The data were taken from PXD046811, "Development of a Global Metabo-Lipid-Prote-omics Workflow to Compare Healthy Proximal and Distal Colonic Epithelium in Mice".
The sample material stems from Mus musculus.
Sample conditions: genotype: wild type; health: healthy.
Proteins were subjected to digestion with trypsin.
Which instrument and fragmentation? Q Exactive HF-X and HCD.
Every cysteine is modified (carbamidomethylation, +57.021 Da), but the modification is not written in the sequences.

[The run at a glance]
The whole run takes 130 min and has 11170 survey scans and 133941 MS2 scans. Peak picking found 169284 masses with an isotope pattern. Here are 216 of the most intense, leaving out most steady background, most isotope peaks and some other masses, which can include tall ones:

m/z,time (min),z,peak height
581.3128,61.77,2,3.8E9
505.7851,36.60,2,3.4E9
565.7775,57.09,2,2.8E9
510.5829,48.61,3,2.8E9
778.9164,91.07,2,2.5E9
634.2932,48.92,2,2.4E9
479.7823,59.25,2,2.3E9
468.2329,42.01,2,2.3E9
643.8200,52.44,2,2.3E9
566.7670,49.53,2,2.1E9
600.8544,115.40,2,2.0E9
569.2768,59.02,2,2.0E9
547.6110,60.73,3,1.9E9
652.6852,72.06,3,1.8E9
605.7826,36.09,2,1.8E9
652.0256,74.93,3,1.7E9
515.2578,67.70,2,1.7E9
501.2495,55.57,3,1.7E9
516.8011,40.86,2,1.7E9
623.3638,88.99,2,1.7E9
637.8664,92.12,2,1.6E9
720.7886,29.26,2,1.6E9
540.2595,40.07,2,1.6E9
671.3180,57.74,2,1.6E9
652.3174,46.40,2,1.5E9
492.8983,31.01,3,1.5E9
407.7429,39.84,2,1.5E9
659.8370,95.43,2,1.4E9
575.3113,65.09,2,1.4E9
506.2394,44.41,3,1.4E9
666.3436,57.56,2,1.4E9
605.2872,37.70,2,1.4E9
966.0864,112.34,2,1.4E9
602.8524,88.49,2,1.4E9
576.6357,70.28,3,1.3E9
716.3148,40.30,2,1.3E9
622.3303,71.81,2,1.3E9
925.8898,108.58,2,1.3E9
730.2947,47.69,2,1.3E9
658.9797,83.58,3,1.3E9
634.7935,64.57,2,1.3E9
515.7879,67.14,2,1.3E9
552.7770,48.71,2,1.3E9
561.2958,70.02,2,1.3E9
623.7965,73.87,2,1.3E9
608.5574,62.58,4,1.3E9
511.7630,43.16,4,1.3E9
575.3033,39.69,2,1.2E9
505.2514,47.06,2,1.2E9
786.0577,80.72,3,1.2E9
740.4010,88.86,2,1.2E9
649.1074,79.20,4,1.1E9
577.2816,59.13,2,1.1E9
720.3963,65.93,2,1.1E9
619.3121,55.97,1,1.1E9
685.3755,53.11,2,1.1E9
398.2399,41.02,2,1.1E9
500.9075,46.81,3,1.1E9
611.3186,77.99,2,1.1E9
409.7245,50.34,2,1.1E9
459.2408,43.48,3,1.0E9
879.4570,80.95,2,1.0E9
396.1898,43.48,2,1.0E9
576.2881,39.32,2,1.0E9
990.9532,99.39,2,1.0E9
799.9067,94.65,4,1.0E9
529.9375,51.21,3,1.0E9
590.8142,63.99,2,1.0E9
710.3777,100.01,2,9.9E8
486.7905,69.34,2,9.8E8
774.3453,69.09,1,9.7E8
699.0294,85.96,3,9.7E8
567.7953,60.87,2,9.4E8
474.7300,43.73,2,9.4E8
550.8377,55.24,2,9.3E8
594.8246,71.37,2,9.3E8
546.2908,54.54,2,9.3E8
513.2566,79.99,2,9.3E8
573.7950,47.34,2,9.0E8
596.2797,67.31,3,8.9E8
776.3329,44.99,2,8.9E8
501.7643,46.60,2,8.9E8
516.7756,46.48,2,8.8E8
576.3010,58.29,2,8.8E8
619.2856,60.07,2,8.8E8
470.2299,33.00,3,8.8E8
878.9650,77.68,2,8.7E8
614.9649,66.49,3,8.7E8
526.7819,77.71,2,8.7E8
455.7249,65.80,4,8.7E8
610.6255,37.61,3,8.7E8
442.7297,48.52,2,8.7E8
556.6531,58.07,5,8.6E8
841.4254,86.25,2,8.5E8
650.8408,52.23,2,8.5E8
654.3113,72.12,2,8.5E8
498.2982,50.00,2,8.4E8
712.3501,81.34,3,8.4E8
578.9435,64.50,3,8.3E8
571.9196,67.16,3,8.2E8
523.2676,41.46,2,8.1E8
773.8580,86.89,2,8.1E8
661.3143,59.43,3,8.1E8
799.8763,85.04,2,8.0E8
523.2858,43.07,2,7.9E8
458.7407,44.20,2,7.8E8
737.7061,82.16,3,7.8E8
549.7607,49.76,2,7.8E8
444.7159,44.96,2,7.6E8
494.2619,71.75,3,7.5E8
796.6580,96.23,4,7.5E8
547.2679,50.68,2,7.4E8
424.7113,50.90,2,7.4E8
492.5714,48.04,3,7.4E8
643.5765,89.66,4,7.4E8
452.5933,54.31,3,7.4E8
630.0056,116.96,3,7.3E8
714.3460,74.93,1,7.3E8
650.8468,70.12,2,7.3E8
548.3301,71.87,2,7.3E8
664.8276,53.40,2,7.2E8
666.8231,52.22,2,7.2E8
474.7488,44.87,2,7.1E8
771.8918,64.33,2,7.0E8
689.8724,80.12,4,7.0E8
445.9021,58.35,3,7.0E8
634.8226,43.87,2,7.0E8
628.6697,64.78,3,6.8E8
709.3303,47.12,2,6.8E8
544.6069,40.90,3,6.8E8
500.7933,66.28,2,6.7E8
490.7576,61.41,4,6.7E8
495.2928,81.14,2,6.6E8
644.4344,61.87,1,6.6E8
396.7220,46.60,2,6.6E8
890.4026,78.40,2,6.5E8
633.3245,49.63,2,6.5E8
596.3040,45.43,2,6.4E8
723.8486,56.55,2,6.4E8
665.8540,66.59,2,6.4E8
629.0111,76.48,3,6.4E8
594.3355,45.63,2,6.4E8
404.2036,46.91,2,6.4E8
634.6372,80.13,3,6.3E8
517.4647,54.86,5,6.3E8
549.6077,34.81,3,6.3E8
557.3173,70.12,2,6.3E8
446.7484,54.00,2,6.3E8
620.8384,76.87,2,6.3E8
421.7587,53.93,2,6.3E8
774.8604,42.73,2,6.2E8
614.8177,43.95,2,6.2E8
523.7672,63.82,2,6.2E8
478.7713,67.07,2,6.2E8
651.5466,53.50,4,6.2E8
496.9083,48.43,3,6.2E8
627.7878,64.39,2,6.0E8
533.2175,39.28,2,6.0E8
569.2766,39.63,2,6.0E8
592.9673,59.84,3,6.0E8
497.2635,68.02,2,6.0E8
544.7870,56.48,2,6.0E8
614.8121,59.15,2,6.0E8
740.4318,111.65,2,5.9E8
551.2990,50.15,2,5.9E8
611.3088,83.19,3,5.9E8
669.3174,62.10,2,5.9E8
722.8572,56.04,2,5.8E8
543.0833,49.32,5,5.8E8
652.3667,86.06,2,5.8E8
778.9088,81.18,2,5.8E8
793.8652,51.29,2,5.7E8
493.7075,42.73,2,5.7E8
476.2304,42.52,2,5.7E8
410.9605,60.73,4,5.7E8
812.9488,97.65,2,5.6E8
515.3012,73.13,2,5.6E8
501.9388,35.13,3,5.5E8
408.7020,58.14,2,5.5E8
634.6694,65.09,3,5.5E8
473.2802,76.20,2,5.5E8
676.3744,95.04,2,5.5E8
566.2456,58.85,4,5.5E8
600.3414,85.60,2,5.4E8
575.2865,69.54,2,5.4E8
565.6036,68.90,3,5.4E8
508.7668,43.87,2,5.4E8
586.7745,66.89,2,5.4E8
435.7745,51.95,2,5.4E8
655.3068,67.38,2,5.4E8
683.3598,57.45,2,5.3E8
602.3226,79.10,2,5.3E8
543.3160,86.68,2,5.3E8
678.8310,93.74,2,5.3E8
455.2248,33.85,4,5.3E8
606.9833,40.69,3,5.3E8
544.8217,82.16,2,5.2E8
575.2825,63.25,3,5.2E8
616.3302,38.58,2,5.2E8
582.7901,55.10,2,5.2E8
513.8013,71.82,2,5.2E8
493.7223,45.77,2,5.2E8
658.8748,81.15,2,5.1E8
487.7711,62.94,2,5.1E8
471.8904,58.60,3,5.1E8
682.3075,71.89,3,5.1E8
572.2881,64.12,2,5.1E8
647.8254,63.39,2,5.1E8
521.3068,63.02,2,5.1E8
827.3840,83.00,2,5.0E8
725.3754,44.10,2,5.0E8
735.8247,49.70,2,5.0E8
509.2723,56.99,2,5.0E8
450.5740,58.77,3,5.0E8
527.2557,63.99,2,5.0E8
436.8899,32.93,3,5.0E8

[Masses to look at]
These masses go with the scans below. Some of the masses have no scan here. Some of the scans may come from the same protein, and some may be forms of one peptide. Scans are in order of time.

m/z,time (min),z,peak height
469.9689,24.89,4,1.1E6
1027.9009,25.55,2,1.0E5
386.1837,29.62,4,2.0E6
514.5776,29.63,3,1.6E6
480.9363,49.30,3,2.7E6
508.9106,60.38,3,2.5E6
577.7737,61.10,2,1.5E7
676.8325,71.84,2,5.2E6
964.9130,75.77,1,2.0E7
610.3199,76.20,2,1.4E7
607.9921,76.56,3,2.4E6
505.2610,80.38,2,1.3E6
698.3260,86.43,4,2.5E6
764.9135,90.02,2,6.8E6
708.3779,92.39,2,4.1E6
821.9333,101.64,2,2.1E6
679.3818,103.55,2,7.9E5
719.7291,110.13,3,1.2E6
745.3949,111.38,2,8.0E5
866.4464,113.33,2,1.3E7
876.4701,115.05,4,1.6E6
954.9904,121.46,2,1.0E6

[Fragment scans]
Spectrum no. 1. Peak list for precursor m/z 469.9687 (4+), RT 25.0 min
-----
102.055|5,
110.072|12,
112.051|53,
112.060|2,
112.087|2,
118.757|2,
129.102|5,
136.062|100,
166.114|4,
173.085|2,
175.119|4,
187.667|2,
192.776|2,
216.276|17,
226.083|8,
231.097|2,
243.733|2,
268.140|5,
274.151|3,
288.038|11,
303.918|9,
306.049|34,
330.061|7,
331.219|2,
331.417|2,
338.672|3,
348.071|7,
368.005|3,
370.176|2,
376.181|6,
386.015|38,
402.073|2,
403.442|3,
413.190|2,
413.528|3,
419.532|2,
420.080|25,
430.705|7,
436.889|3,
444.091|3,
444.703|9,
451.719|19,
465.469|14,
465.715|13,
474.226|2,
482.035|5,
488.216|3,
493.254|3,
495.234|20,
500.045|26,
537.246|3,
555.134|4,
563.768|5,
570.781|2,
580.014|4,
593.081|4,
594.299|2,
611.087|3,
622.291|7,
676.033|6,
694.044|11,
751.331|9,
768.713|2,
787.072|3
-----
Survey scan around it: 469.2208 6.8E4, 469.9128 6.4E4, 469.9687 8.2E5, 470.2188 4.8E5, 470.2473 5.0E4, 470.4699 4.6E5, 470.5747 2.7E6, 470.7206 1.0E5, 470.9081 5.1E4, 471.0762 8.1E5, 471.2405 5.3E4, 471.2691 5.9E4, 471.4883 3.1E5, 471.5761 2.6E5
Peptide: [Gln->pyro-Glu]-QRPQEEHSPEESERR (confidence 99%)
Peaks accounted for: E immonium = 102.06, H immonium = 110.07, R-NH3 immonium = 112.09, y2++ = 166.11, y1 = 175.12, b2 = 268.14, y4++ = 274.15, y2 = 331.22, y5++ = 338.67, y9+++ = 376.18, b7++ = 444.70, y7++ = 451.72, precursor-H2O++++ = 465.47, precursor-NH3++++ = 465.72, b8++ = 488.22, b4 = 493.25, y8++ = 495.23, y13+++ = 537.25, y9++ = 563.77, a5 = 594.30, b5 = 622.29, b6 = 751.33

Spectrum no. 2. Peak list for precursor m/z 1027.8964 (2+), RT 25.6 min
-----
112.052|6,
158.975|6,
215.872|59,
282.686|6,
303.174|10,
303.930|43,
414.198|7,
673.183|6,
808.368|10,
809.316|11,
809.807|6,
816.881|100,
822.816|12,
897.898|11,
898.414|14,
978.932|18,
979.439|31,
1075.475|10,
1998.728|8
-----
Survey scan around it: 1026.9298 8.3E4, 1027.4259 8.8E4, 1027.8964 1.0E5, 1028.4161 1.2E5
Peptide: none found

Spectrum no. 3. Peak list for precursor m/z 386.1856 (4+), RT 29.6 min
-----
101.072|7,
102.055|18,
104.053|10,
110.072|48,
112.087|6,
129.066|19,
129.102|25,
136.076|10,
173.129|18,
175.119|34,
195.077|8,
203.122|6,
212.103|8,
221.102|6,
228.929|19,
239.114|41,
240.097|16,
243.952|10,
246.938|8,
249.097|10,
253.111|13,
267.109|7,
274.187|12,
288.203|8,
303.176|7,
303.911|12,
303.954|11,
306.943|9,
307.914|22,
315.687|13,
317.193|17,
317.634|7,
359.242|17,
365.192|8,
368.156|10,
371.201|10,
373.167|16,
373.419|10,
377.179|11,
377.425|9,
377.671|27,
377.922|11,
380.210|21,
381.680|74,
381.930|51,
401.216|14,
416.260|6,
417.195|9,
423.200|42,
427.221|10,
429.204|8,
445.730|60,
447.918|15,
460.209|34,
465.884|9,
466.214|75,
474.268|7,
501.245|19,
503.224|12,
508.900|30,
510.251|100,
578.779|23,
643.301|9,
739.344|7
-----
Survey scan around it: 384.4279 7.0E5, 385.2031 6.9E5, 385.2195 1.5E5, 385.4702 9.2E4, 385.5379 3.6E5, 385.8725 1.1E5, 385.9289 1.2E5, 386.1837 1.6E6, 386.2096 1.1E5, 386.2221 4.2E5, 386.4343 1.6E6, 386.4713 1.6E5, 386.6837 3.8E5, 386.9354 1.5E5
Peptide: QQEHEMERDAIR (confidence 99%)
Peaks accounted for: a1 = 101.07, E immonium = 102.06, M immonium = 104.05, H immonium = 110.07, R-NH3 immonium = 112.09, y1 = 175.12, b2-H2O = 239.11, b2-NH3 = 240.10, EH-H2O internal = 249.10, b4-H2O++ = 253.11, EH internal = 267.11, y2 = 288.20, y5++ = 315.69, b5-H2O++ = 317.63, y3 = 359.24, b3-H2O = 368.16, y6-H2O++ = 371.20, y6++ = 380.21, precursor-H2O++++ = 381.68, precursor-NH3++++ = 381.93, MER internal = 417.20, y10+++ = 429.20, y7++ = 445.73, y4 = 474.27, y8-H2O++ = 501.25, y8++ = 510.25, y9++ = 578.78, y10++ = 643.30

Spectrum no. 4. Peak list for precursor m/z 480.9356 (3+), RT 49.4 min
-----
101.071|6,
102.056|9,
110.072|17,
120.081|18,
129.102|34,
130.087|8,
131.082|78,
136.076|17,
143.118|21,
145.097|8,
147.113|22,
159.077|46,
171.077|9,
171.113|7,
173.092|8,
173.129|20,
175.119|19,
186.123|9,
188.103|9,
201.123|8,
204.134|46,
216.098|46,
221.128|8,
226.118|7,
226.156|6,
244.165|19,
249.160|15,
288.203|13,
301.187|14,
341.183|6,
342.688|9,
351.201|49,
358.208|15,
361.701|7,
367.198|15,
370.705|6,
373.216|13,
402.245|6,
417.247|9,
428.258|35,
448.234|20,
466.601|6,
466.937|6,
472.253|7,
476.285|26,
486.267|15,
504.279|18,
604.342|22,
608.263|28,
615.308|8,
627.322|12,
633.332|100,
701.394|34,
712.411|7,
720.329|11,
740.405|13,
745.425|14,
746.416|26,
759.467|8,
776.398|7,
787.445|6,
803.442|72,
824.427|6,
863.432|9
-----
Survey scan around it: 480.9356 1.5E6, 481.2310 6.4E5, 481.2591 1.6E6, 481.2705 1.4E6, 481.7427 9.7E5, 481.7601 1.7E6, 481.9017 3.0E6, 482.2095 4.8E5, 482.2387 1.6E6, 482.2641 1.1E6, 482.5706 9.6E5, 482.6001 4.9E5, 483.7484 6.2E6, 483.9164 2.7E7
Peptide: QQLLEQREQLR (confidence 40%)
Peaks accounted for: a1 = 101.07, E immonium = 102.06, y1 = 175.12, y2 = 288.20, y5-NH3++ = 342.69, y5++ = 351.20, y5 = 701.39, b6 = 740.41

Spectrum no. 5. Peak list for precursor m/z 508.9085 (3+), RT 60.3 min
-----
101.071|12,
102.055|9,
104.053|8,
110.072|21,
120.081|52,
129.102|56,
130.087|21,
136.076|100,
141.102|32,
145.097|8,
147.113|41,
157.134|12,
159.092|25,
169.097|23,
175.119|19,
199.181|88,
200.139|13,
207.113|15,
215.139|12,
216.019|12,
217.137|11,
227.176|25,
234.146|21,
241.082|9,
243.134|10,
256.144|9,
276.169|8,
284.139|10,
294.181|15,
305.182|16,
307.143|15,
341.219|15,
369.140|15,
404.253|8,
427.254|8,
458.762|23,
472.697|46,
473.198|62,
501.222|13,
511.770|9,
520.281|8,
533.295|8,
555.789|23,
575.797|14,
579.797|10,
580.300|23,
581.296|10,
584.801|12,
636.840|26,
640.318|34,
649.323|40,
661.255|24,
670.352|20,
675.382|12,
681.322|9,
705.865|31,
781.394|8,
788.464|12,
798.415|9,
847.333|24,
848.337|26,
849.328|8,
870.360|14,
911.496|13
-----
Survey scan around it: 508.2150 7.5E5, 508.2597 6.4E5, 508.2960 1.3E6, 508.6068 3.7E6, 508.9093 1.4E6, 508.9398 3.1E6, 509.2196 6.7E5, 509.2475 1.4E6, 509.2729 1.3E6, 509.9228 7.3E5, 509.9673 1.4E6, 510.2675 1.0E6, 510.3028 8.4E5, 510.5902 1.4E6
Peptide: YAEHQTDCLIFK (confidence 90%)
Peaks accounted for: Q immonium = 101.07, E immonium = 102.06, H immonium = 110.07, F immonium = 120.08, y1-H2O = 129.10, y1-NH3 = 130.09, Y immonium = 136.08, y1 = 147.11, a2 = 207.11, y2-H2O = 276.17, y2 = 294.18, y9++ = 581.30, y11++ = 681.32
Apparently also in the isolation window: LLEEQLQHEVASK [z=3] - b2 = 227.18, y2 = 234.15, y3 = 305.18, y4 = 404.25, y5 = 533.30, y6 = 670.35, y7 = 798.42, y8 = 911.50

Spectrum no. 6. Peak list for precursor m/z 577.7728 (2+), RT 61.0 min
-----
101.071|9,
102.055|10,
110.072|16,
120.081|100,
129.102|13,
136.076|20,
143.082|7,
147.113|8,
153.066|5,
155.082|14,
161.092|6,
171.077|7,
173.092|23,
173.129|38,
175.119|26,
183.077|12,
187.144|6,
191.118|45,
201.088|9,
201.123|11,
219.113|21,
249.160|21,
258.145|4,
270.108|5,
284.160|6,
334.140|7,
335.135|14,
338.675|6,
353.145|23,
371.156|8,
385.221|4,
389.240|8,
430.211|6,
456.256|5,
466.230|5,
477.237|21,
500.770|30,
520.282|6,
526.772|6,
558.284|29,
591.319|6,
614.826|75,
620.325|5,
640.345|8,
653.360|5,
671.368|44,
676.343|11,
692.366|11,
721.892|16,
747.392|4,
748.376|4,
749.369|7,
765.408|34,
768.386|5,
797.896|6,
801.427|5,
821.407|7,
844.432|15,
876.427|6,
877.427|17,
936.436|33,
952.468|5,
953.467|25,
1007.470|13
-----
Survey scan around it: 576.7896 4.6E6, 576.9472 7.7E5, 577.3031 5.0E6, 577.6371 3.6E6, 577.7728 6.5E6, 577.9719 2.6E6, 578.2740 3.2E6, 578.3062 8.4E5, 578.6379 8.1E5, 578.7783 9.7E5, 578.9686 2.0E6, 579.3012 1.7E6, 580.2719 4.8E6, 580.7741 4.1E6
Peptide: FADETAMLEK (confidence 99%)
Peaks accounted for: E immonium = 102.06, F immonium = 120.08, y1-H2O = 129.10, y1 = 147.11, a2 = 191.12, b2 = 219.11, y2-H2O = 258.15, b3 = 334.14, y3 = 389.24, y4 = 520.28, y5 = 591.32, y6 = 692.37, y7 = 821.41, y8 = 936.44, y9 = 1007.47

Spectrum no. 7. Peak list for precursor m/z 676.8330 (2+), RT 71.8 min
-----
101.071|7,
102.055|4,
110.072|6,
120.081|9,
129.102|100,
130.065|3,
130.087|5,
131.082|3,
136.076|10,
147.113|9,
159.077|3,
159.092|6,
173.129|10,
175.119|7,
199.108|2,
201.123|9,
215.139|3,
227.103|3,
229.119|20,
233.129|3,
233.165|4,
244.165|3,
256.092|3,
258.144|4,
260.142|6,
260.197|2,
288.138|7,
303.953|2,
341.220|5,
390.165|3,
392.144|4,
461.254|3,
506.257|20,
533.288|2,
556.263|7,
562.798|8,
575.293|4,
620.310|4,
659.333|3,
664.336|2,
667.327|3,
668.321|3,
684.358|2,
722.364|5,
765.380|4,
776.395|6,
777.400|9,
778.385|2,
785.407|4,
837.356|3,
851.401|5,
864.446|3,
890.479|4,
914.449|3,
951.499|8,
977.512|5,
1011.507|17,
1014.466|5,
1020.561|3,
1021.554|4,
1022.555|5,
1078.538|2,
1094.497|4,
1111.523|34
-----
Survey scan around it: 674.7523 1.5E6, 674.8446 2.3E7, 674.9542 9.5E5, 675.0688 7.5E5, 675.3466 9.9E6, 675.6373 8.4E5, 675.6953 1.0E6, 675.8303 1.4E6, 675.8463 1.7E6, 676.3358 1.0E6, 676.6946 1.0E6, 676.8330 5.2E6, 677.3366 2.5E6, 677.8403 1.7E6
Peptide: [Acetyl]-AKPYEFNWQK (confidence 99%)
Peaks accounted for: Q immonium = 101.07, E immonium = 102.06, F immonium = 120.08, y1-H2O = 129.10, y1-NH3 = 130.09, Y immonium = 136.08, y1 = 147.11, W immonium = 159.09, y2-NH3 = 258.14, PYE internal = 390.17, y3 = 461.25, y8++ = 556.26, y4 = 575.29, y9++ = 620.31, precursor-NH3++ = 668.32, y5 = 722.36, b6 = 778.39, PYEFNW internal = 837.36, y6 = 851.40, y7 = 1014.47, y8-NH3 = 1094.50, y8 = 1111.52

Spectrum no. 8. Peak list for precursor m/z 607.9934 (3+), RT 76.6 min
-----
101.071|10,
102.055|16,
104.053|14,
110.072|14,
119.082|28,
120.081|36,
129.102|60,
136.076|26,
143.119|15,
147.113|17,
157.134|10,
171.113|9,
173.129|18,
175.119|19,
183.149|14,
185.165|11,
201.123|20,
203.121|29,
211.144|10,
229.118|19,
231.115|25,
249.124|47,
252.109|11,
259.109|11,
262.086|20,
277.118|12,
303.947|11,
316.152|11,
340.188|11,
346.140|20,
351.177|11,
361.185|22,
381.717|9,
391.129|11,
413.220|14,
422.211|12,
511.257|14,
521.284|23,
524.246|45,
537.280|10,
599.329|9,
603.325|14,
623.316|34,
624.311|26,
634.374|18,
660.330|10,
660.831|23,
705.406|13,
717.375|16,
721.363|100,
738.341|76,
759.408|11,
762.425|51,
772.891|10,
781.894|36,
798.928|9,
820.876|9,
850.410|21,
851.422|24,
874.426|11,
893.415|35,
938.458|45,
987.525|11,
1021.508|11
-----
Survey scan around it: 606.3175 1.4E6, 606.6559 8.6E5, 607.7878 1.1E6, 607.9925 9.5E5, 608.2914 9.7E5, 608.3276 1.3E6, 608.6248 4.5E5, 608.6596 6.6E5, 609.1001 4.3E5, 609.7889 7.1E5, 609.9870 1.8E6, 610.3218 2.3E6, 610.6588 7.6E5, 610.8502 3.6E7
Peptide: NHVAVLAGPLEPSFQSR (confidence 99%)
Peaks accounted for: Q immonium = 101.07, E immonium = 102.06, H immonium = 110.07, F immonium = 120.08, y1 = 175.12, b2 = 252.11, PLE internal = 340.19, b3 = 351.18, y6++ = 361.19, b8++ = 381.72, b4 = 422.21, b5 = 521.28, y4 = 537.28, y5 = 624.31, b6 = 634.37, b7 = 705.41, y6 = 721.36, b8 = 762.43, y7 = 850.41
Apparently also in the isolation window: EFSIDVGYER [z=2] - b2 = 277.12, y4 = 524.25, y5 = 623.32, y6 = 738.34, y7 = 851.42, y8 = 938.46

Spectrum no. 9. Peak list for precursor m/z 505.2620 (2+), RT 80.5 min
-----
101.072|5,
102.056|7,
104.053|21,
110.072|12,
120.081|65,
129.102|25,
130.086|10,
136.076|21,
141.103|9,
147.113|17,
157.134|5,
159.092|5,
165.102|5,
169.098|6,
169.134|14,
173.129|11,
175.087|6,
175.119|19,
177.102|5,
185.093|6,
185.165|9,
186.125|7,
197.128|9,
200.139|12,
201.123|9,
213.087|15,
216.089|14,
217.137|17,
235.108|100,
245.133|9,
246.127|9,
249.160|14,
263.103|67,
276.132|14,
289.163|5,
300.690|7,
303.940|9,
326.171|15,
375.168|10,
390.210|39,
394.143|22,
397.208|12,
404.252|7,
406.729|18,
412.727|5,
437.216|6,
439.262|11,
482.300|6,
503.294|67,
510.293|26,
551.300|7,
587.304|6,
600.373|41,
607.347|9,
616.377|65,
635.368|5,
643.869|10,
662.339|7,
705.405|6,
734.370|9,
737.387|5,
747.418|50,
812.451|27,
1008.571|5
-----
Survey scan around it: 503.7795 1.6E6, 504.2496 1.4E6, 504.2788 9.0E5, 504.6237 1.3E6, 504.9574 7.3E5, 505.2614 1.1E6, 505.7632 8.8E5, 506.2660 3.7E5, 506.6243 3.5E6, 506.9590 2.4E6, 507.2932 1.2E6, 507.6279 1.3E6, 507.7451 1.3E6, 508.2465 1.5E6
Peptide: DFMLITNR (confidence 99%)
Peaks accounted for: M immonium = 104.05, F immonium = 120.08, y1 = 175.12, ML-CO internal = 217.14, a2 = 235.11, ML internal = 245.13, b2 = 263.10, y2 = 289.16, y3 = 390.21, b3 = 394.14, y4 = 503.29, y5 = 616.38, y6 = 747.42

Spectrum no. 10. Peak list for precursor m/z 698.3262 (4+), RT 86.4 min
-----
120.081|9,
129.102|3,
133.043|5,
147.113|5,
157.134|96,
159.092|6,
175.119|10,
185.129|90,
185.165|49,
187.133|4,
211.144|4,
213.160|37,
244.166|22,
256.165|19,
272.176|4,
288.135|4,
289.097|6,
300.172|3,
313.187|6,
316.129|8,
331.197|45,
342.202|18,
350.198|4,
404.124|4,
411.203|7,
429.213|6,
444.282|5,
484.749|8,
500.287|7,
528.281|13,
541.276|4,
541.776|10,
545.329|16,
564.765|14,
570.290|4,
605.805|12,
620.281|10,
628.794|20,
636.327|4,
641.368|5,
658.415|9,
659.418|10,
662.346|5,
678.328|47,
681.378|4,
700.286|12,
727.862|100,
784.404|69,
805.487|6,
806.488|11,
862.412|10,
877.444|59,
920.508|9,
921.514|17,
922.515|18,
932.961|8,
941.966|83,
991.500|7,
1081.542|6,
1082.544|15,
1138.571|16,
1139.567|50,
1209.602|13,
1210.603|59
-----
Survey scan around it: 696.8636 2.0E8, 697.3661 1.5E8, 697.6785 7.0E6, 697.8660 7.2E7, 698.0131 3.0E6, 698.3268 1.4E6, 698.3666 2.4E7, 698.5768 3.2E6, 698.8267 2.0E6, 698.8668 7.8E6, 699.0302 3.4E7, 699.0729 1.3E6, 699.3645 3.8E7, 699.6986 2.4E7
Peptide: unassigned

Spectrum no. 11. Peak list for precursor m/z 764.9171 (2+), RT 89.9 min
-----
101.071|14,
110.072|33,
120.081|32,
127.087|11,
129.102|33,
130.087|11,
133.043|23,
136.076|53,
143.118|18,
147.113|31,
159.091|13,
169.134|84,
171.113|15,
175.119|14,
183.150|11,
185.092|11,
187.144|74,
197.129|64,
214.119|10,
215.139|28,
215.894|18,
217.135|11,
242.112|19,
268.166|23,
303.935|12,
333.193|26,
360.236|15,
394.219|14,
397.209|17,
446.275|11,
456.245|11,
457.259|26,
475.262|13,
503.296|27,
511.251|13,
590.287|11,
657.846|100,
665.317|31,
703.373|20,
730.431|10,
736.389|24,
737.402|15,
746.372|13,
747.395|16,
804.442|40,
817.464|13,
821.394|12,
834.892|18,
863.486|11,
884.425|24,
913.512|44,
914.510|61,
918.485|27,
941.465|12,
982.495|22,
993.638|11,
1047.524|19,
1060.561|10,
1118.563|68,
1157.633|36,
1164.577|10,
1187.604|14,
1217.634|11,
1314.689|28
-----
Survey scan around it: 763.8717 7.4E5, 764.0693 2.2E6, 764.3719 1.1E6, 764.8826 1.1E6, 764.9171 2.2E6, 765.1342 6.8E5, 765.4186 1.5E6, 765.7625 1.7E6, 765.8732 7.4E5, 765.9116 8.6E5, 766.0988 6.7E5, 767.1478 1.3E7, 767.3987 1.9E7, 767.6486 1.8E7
Peptide: TIPVAENPNFIWK (confidence 90%)
Peaks accounted for: F immonium = 120.08, y1-H2O = 129.10, y1-NH3 = 130.09, y1 = 147.11, W immonium = 159.09, a2 = 187.14, b2-H2O = 197.13, b2 = 215.14, PVA internal = 268.17, y2 = 333.19, PVAE internal = 397.21, y3 = 446.28, PVAEN internal = 511.25, y11++ = 657.85, y6 = 804.44, y7 = 918.49, y8 = 1047.52, y9 = 1118.56, y10 = 1217.63, y11 = 1314.69

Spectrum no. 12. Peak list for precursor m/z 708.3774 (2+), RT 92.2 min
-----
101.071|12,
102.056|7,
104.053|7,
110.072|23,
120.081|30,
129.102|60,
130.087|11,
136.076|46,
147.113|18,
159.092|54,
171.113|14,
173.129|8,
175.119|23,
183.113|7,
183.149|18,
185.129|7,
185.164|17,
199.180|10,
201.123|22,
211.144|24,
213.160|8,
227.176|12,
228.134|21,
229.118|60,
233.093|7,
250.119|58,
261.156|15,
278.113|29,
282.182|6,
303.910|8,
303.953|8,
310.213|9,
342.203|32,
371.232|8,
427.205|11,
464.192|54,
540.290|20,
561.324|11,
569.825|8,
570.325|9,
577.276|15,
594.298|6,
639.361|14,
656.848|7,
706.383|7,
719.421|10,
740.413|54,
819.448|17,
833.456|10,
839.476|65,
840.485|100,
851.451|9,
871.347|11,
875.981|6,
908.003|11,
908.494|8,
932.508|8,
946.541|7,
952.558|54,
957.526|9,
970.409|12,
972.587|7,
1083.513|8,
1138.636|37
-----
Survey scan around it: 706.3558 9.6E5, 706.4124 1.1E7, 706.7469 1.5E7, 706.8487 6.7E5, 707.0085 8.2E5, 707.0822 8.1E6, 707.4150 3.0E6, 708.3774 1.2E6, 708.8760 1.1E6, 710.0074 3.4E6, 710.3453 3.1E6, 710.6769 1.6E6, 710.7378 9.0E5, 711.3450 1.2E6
Peptide: NYWLVTVLHDR (confidence 99%)
Peaks accounted for: H immonium = 110.07, Y immonium = 136.08, W immonium = 159.09, VT-CO internal = 173.13, y1 = 175.12, VT-H2O internal = 183.11, LV-CO internal = 185.16, VT internal = 201.12, LV internal = 213.16, a2 = 250.12, b2 = 278.11, y3 = 427.21, b3 = 464.19, y4 = 540.29, y9++ = 569.83, y9++ iso1 = 570.33, b4 = 577.28, y5 = 639.36, y6 = 740.41, y7 = 839.48, y8 = 952.56, y9 = 1138.64

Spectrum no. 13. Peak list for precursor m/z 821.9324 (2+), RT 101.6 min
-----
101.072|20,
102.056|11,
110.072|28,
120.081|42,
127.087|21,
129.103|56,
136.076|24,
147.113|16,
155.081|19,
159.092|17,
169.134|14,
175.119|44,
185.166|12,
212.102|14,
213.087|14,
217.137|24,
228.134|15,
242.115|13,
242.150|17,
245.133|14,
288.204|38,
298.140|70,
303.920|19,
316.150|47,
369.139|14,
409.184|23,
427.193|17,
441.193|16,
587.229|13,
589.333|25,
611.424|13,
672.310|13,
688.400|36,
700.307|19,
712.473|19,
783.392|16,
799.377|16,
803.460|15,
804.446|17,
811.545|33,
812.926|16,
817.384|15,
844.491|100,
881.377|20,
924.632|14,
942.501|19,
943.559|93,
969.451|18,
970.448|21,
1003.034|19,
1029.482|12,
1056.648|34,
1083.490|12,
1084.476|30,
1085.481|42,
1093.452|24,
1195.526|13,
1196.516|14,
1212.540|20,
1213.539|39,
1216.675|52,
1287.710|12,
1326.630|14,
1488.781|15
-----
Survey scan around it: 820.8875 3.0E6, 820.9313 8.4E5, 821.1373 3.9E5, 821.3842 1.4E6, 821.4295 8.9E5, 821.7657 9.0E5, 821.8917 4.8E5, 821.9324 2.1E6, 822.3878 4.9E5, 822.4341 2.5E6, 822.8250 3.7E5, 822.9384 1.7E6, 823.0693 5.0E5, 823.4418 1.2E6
Peptide: GPSGGACIVGVVTELAR (confidence 99%)
Peaks accounted for: E immonium = 102.06, a2 = 127.09, b2 = 155.08, y1 = 175.12, b3 = 242.12, b6-H2O = 409.18, b6 = 427.19, b7 = 587.23, y5 = 589.33, a8 = 672.31, y6 = 688.40, b8 = 700.31, b9 = 799.38, precursor-H2O++ = 812.93, y8 = 844.49, y9 = 943.56, y10 = 1056.65, y11 = 1216.68, y12 = 1287.71, y15 = 1488.78

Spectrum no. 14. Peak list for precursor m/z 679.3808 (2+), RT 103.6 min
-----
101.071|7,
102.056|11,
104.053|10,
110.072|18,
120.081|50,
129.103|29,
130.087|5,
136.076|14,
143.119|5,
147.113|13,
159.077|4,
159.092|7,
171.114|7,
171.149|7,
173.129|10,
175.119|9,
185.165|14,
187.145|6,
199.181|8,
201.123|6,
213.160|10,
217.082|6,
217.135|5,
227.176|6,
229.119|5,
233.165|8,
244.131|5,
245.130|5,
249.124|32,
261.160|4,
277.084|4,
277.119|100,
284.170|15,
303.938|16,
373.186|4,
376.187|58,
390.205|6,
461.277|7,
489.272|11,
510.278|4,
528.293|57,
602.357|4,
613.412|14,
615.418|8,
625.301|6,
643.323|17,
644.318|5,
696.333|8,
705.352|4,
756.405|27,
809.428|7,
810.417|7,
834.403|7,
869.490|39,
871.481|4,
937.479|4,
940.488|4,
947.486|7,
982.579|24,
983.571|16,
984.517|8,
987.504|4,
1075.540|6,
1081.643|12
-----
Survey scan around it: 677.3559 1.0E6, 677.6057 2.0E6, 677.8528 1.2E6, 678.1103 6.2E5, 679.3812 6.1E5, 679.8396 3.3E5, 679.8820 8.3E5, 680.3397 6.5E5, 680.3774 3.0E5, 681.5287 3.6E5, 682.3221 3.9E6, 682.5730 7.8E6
Peptide: FEVILIDPFHK (confidence 99%)
Peaks accounted for: E immonium = 102.06, H immonium = 110.07, F immonium = 120.08, y1-H2O = 129.10, y1-NH3 = 130.09, y1 = 147.11, VI-CO internal = 185.17, IL-CO internal = 199.18, EV-CO internal = 201.12, VI internal = 213.16, PF-CO internal = 217.14, IL internal = 227.18, EV internal = 229.12, PF internal = 245.13, a2 = 249.12, b2 = 277.12, y2 = 284.17, b3 = 376.19, a4 = 461.28, b4 = 489.27, y4 = 528.29, b5 = 602.36, y5 = 643.32, y6 = 756.41, y7 = 869.49, y8 = 982.58, y9 = 1081.64

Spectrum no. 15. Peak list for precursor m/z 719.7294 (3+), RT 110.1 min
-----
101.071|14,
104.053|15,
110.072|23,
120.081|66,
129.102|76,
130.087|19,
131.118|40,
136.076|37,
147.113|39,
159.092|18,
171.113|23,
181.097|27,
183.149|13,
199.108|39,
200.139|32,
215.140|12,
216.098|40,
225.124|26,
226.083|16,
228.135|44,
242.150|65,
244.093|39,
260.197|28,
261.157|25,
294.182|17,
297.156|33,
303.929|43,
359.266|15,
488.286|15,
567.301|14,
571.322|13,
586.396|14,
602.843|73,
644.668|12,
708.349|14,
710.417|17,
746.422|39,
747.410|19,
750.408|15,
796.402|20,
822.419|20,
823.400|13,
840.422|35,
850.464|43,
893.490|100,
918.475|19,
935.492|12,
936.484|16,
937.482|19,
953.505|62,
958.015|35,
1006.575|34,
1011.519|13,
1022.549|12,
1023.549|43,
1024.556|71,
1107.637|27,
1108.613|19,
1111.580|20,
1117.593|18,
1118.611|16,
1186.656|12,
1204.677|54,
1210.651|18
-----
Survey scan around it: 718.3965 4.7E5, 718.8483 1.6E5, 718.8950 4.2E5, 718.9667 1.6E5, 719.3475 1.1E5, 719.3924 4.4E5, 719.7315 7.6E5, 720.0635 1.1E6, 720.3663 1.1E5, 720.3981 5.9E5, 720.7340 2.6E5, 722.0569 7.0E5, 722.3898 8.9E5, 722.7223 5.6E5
Peptide: NEGNKPLSLPTIFCNIVLK (confidence 99%)
Peaks accounted for: F immonium = 120.08, y1-H2O = 129.10, y1-NH3 = 130.09, y1 = 147.11, PT-CO internal = 171.11, PT-H2O internal = 181.10, PT internal = 199.11, NI-CO internal = 200.14, TI internal = 215.14, a2 = 216.10, b2-H2O = 226.08, NI internal = 228.14, b2 = 244.09, y2 = 260.20, y3 = 359.27, b11-H2O++ = 567.30, y5 = 586.40, y10++ = 602.84, y6 = 746.42, b8-H2O = 822.42, b8-NH3 = 823.40, b8 = 840.42, y7 = 893.49, b9-H2O = 935.49, b9-NH3 = 936.48, b9-NH3 iso1 = 937.48, b9 = 953.51, y8 = 1006.58, y9 = 1107.64, y10-H2O = 1186.66, y10 = 1204.68

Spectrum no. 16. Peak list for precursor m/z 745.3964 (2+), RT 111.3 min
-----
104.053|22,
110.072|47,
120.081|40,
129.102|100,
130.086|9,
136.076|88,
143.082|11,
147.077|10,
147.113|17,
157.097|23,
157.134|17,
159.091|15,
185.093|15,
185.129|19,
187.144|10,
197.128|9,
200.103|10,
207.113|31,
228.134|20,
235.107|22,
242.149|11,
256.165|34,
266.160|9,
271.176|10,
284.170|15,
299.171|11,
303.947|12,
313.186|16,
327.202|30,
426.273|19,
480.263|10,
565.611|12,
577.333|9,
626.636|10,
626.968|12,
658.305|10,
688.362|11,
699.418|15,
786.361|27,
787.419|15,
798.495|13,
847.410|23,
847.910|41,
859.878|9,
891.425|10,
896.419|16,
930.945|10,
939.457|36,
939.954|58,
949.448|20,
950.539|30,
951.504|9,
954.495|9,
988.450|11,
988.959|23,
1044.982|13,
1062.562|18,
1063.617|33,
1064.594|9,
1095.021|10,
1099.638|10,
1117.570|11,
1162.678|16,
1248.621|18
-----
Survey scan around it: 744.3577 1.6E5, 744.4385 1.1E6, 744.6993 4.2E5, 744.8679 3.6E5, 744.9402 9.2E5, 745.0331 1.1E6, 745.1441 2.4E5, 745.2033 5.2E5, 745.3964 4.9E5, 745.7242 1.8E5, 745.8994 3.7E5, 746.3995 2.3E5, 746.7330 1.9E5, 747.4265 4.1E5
Peptide: KLMYFLVDFWK (confidence 99%)
Peaks accounted for: M immonium = 104.05, F immonium = 120.08, y1-H2O = 129.10, y1-NH3 = 130.09, Y immonium = 136.08, y1 = 147.11, W immonium = 159.09, y3 = 480.26, y7 = 954.50, y8 = 1117.57, y9 = 1248.62

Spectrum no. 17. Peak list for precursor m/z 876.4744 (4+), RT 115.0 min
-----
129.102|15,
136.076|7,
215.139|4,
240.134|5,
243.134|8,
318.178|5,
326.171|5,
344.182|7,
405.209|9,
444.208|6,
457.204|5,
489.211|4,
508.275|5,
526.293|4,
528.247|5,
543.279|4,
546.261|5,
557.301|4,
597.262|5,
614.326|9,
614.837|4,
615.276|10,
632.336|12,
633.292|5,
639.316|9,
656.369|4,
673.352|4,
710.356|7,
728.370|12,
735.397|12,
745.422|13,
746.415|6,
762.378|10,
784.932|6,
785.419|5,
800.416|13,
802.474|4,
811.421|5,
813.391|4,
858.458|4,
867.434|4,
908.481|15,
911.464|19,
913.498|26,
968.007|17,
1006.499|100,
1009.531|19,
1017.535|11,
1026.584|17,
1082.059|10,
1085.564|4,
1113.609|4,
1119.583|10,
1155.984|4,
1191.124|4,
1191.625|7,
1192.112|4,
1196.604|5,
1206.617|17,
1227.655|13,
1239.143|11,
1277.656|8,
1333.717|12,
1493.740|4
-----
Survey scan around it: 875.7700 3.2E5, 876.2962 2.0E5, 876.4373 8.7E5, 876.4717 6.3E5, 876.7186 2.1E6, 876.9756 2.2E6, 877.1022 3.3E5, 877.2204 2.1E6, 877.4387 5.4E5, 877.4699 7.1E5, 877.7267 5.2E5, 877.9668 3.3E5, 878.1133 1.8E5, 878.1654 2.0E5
Peptide: KLELSDNIISGGLEVLAEKCPNLTYLNLSGNK (confidence 90%)
Peaks accounted for: y1-H2O = 129.10, Y immonium = 136.08, LT internal = 215.14, y3 = 318.18, y4 = 405.21, AEKC internal = 489.21, b12++ = 614.33, y6 = 632.34, b14++ = 735.40, y7 = 745.42, b15++ = 784.93, b7 = 800.42, y14++ = 811.42, y15-NH3++ = 867.43, y8 = 908.48, y16++ = 911.46, b8 = 913.50, y17++ = 968.01, y9 = 1009.53, y18++ = 1017.54, b9 = 1026.58, y19++ = 1082.06, b20++ = 1085.56, b10 = 1113.61, b31+++ = 1119.58, b22++ = 1191.12, b22++ iso1 = 1191.63, b12 = 1227.66, y23++ = 1239.14, y12 = 1333.72, y13 = 1493.74
Apparently also in the isolation window: ELTMASLPFPFDVER [z=2] - b2 = 243.13, b3 = 344.18, b5 = 546.26, b6 = 633.29, y6 = 762.38, y8 = 1006.50, y10 = 1206.62, y11 = 1277.66

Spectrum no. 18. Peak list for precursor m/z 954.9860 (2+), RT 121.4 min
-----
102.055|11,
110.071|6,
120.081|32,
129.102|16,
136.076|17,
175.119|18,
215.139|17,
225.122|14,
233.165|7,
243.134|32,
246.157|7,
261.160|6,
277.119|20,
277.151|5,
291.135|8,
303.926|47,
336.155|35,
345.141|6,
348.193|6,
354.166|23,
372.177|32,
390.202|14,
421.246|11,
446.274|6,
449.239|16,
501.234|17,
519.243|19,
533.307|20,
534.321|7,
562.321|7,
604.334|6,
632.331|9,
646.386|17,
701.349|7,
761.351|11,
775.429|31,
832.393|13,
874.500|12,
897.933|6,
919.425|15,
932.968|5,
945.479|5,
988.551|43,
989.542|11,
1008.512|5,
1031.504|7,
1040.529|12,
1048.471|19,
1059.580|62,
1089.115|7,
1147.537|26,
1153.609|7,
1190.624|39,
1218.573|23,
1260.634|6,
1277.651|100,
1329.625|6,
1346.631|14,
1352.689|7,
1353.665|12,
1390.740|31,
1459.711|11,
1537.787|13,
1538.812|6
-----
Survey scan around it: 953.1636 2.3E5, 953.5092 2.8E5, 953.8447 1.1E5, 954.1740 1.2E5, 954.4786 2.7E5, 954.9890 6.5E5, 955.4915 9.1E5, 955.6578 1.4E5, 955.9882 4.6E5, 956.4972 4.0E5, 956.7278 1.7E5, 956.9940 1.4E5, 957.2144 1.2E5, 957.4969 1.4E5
Peptide: ELEFLSMANVELSSLAR (confidence 90%)
Peaks accounted for: a1 = 102.06, F immonium = 120.08, y1 = 175.12, a2 = 215.14, b2-H2O = 225.12, FL-CO internal = 233.17, b2 = 243.13, y2 = 246.16, FL internal = 261.16, EF internal = 277.12, FLS internal = 348.19, b3-H2O = 354.17, b3 = 372.18, LEF internal = 390.20, y4 = 446.27, b4-H2O = 501.23, b4 = 519.24, y5 = 533.31, a5 = 604.33, b5 = 632.33, y6 = 646.39, b6-H2O = 701.35, y7 = 775.43, b7-H2O = 832.39, y8 = 874.50, y9 = 988.55, y10 = 1059.58, y11 = 1190.62, y12-NH3 = 1260.63, y12 = 1277.65, y13 = 1390.74

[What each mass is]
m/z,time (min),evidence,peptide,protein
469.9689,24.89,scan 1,[Gln->pyro-Glu]-QRPQEEHSPEESERR,Mrpl40
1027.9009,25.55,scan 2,unassigned,-
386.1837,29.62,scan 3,QQEHEMERDAIR,Mrpl40
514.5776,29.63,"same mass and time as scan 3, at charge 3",QQEHEMERDAIR,Mrpl40
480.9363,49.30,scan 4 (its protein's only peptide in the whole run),QQLLEQREQLR (only a guess),"Ccdc166, if the peptide is right (rests on one peptide)"
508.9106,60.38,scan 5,YAEHQTDCLIFK,Mad1l1
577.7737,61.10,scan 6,FADETAMLEK,Prorsd1
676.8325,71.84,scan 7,[Acetyl]-AKPYEFNWQK,Plcb4
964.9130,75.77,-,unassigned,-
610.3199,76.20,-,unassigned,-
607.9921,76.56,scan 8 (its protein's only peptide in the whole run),NHVAVLAGPLEPSFQSR,Tmem236 (rests on one peptide)
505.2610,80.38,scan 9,DFMLITNR,Churc1
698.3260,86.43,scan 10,unassigned,-
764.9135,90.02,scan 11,TIPVAENPNFIWK,Gucy2c
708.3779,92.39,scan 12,NYWLVTVLHDR,Prorsd1
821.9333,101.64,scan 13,GPSGGACIVGVVTELAR,Trim31
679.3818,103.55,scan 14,FEVILIDPFHK,Rpl15
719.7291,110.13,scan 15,NEGNKPLSLPTIFCNIVLK,Plcb4
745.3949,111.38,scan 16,KLMYFLVDFWK,Gucy2c
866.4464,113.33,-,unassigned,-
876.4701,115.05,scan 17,KLELSDNIISGGLEVLAEKCPNLTYLNLSGNK,Anp32e
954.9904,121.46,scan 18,ELEFLSMANVELSSLAR,Anp32e

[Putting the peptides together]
- Scans 1 and 3: 2 peptides of Large ribosomal subunit protein mL40 (Mrpl40, Q9Z2Q5). These scans cover residues 100-114 and 126-137 of its 206 residues.
- Scans 6 and 12: 2 peptides of Prolyl-tRNA synthetase associated domain-containing protein 1 (Prorsd1, Q9D820). These scans cover residues 59-69 and 89-98 of its 169 residues.
- Scans 7 and 15: 2 peptides of 1-phosphatidylinositol 4,5-bisphosphate phosphodiesterase (Plcb4, Q91UZ1). These scans cover residues 2-11 and 803-821 of its 1175 residues.
- Scans 11 and 16: 2 peptides of Guanylyl cyclase C (Gucy2c, Q3UWA6). These scans cover residues 166-176 and 404-416 of its 1072 residues.
- Scans 17 and 18: 2 peptides of Acidic leucine-rich nuclear phosphoprotein 32 family member E (Anp32e, P97822). These scans cover residues 43-59 and 68-99 of its 260 residues.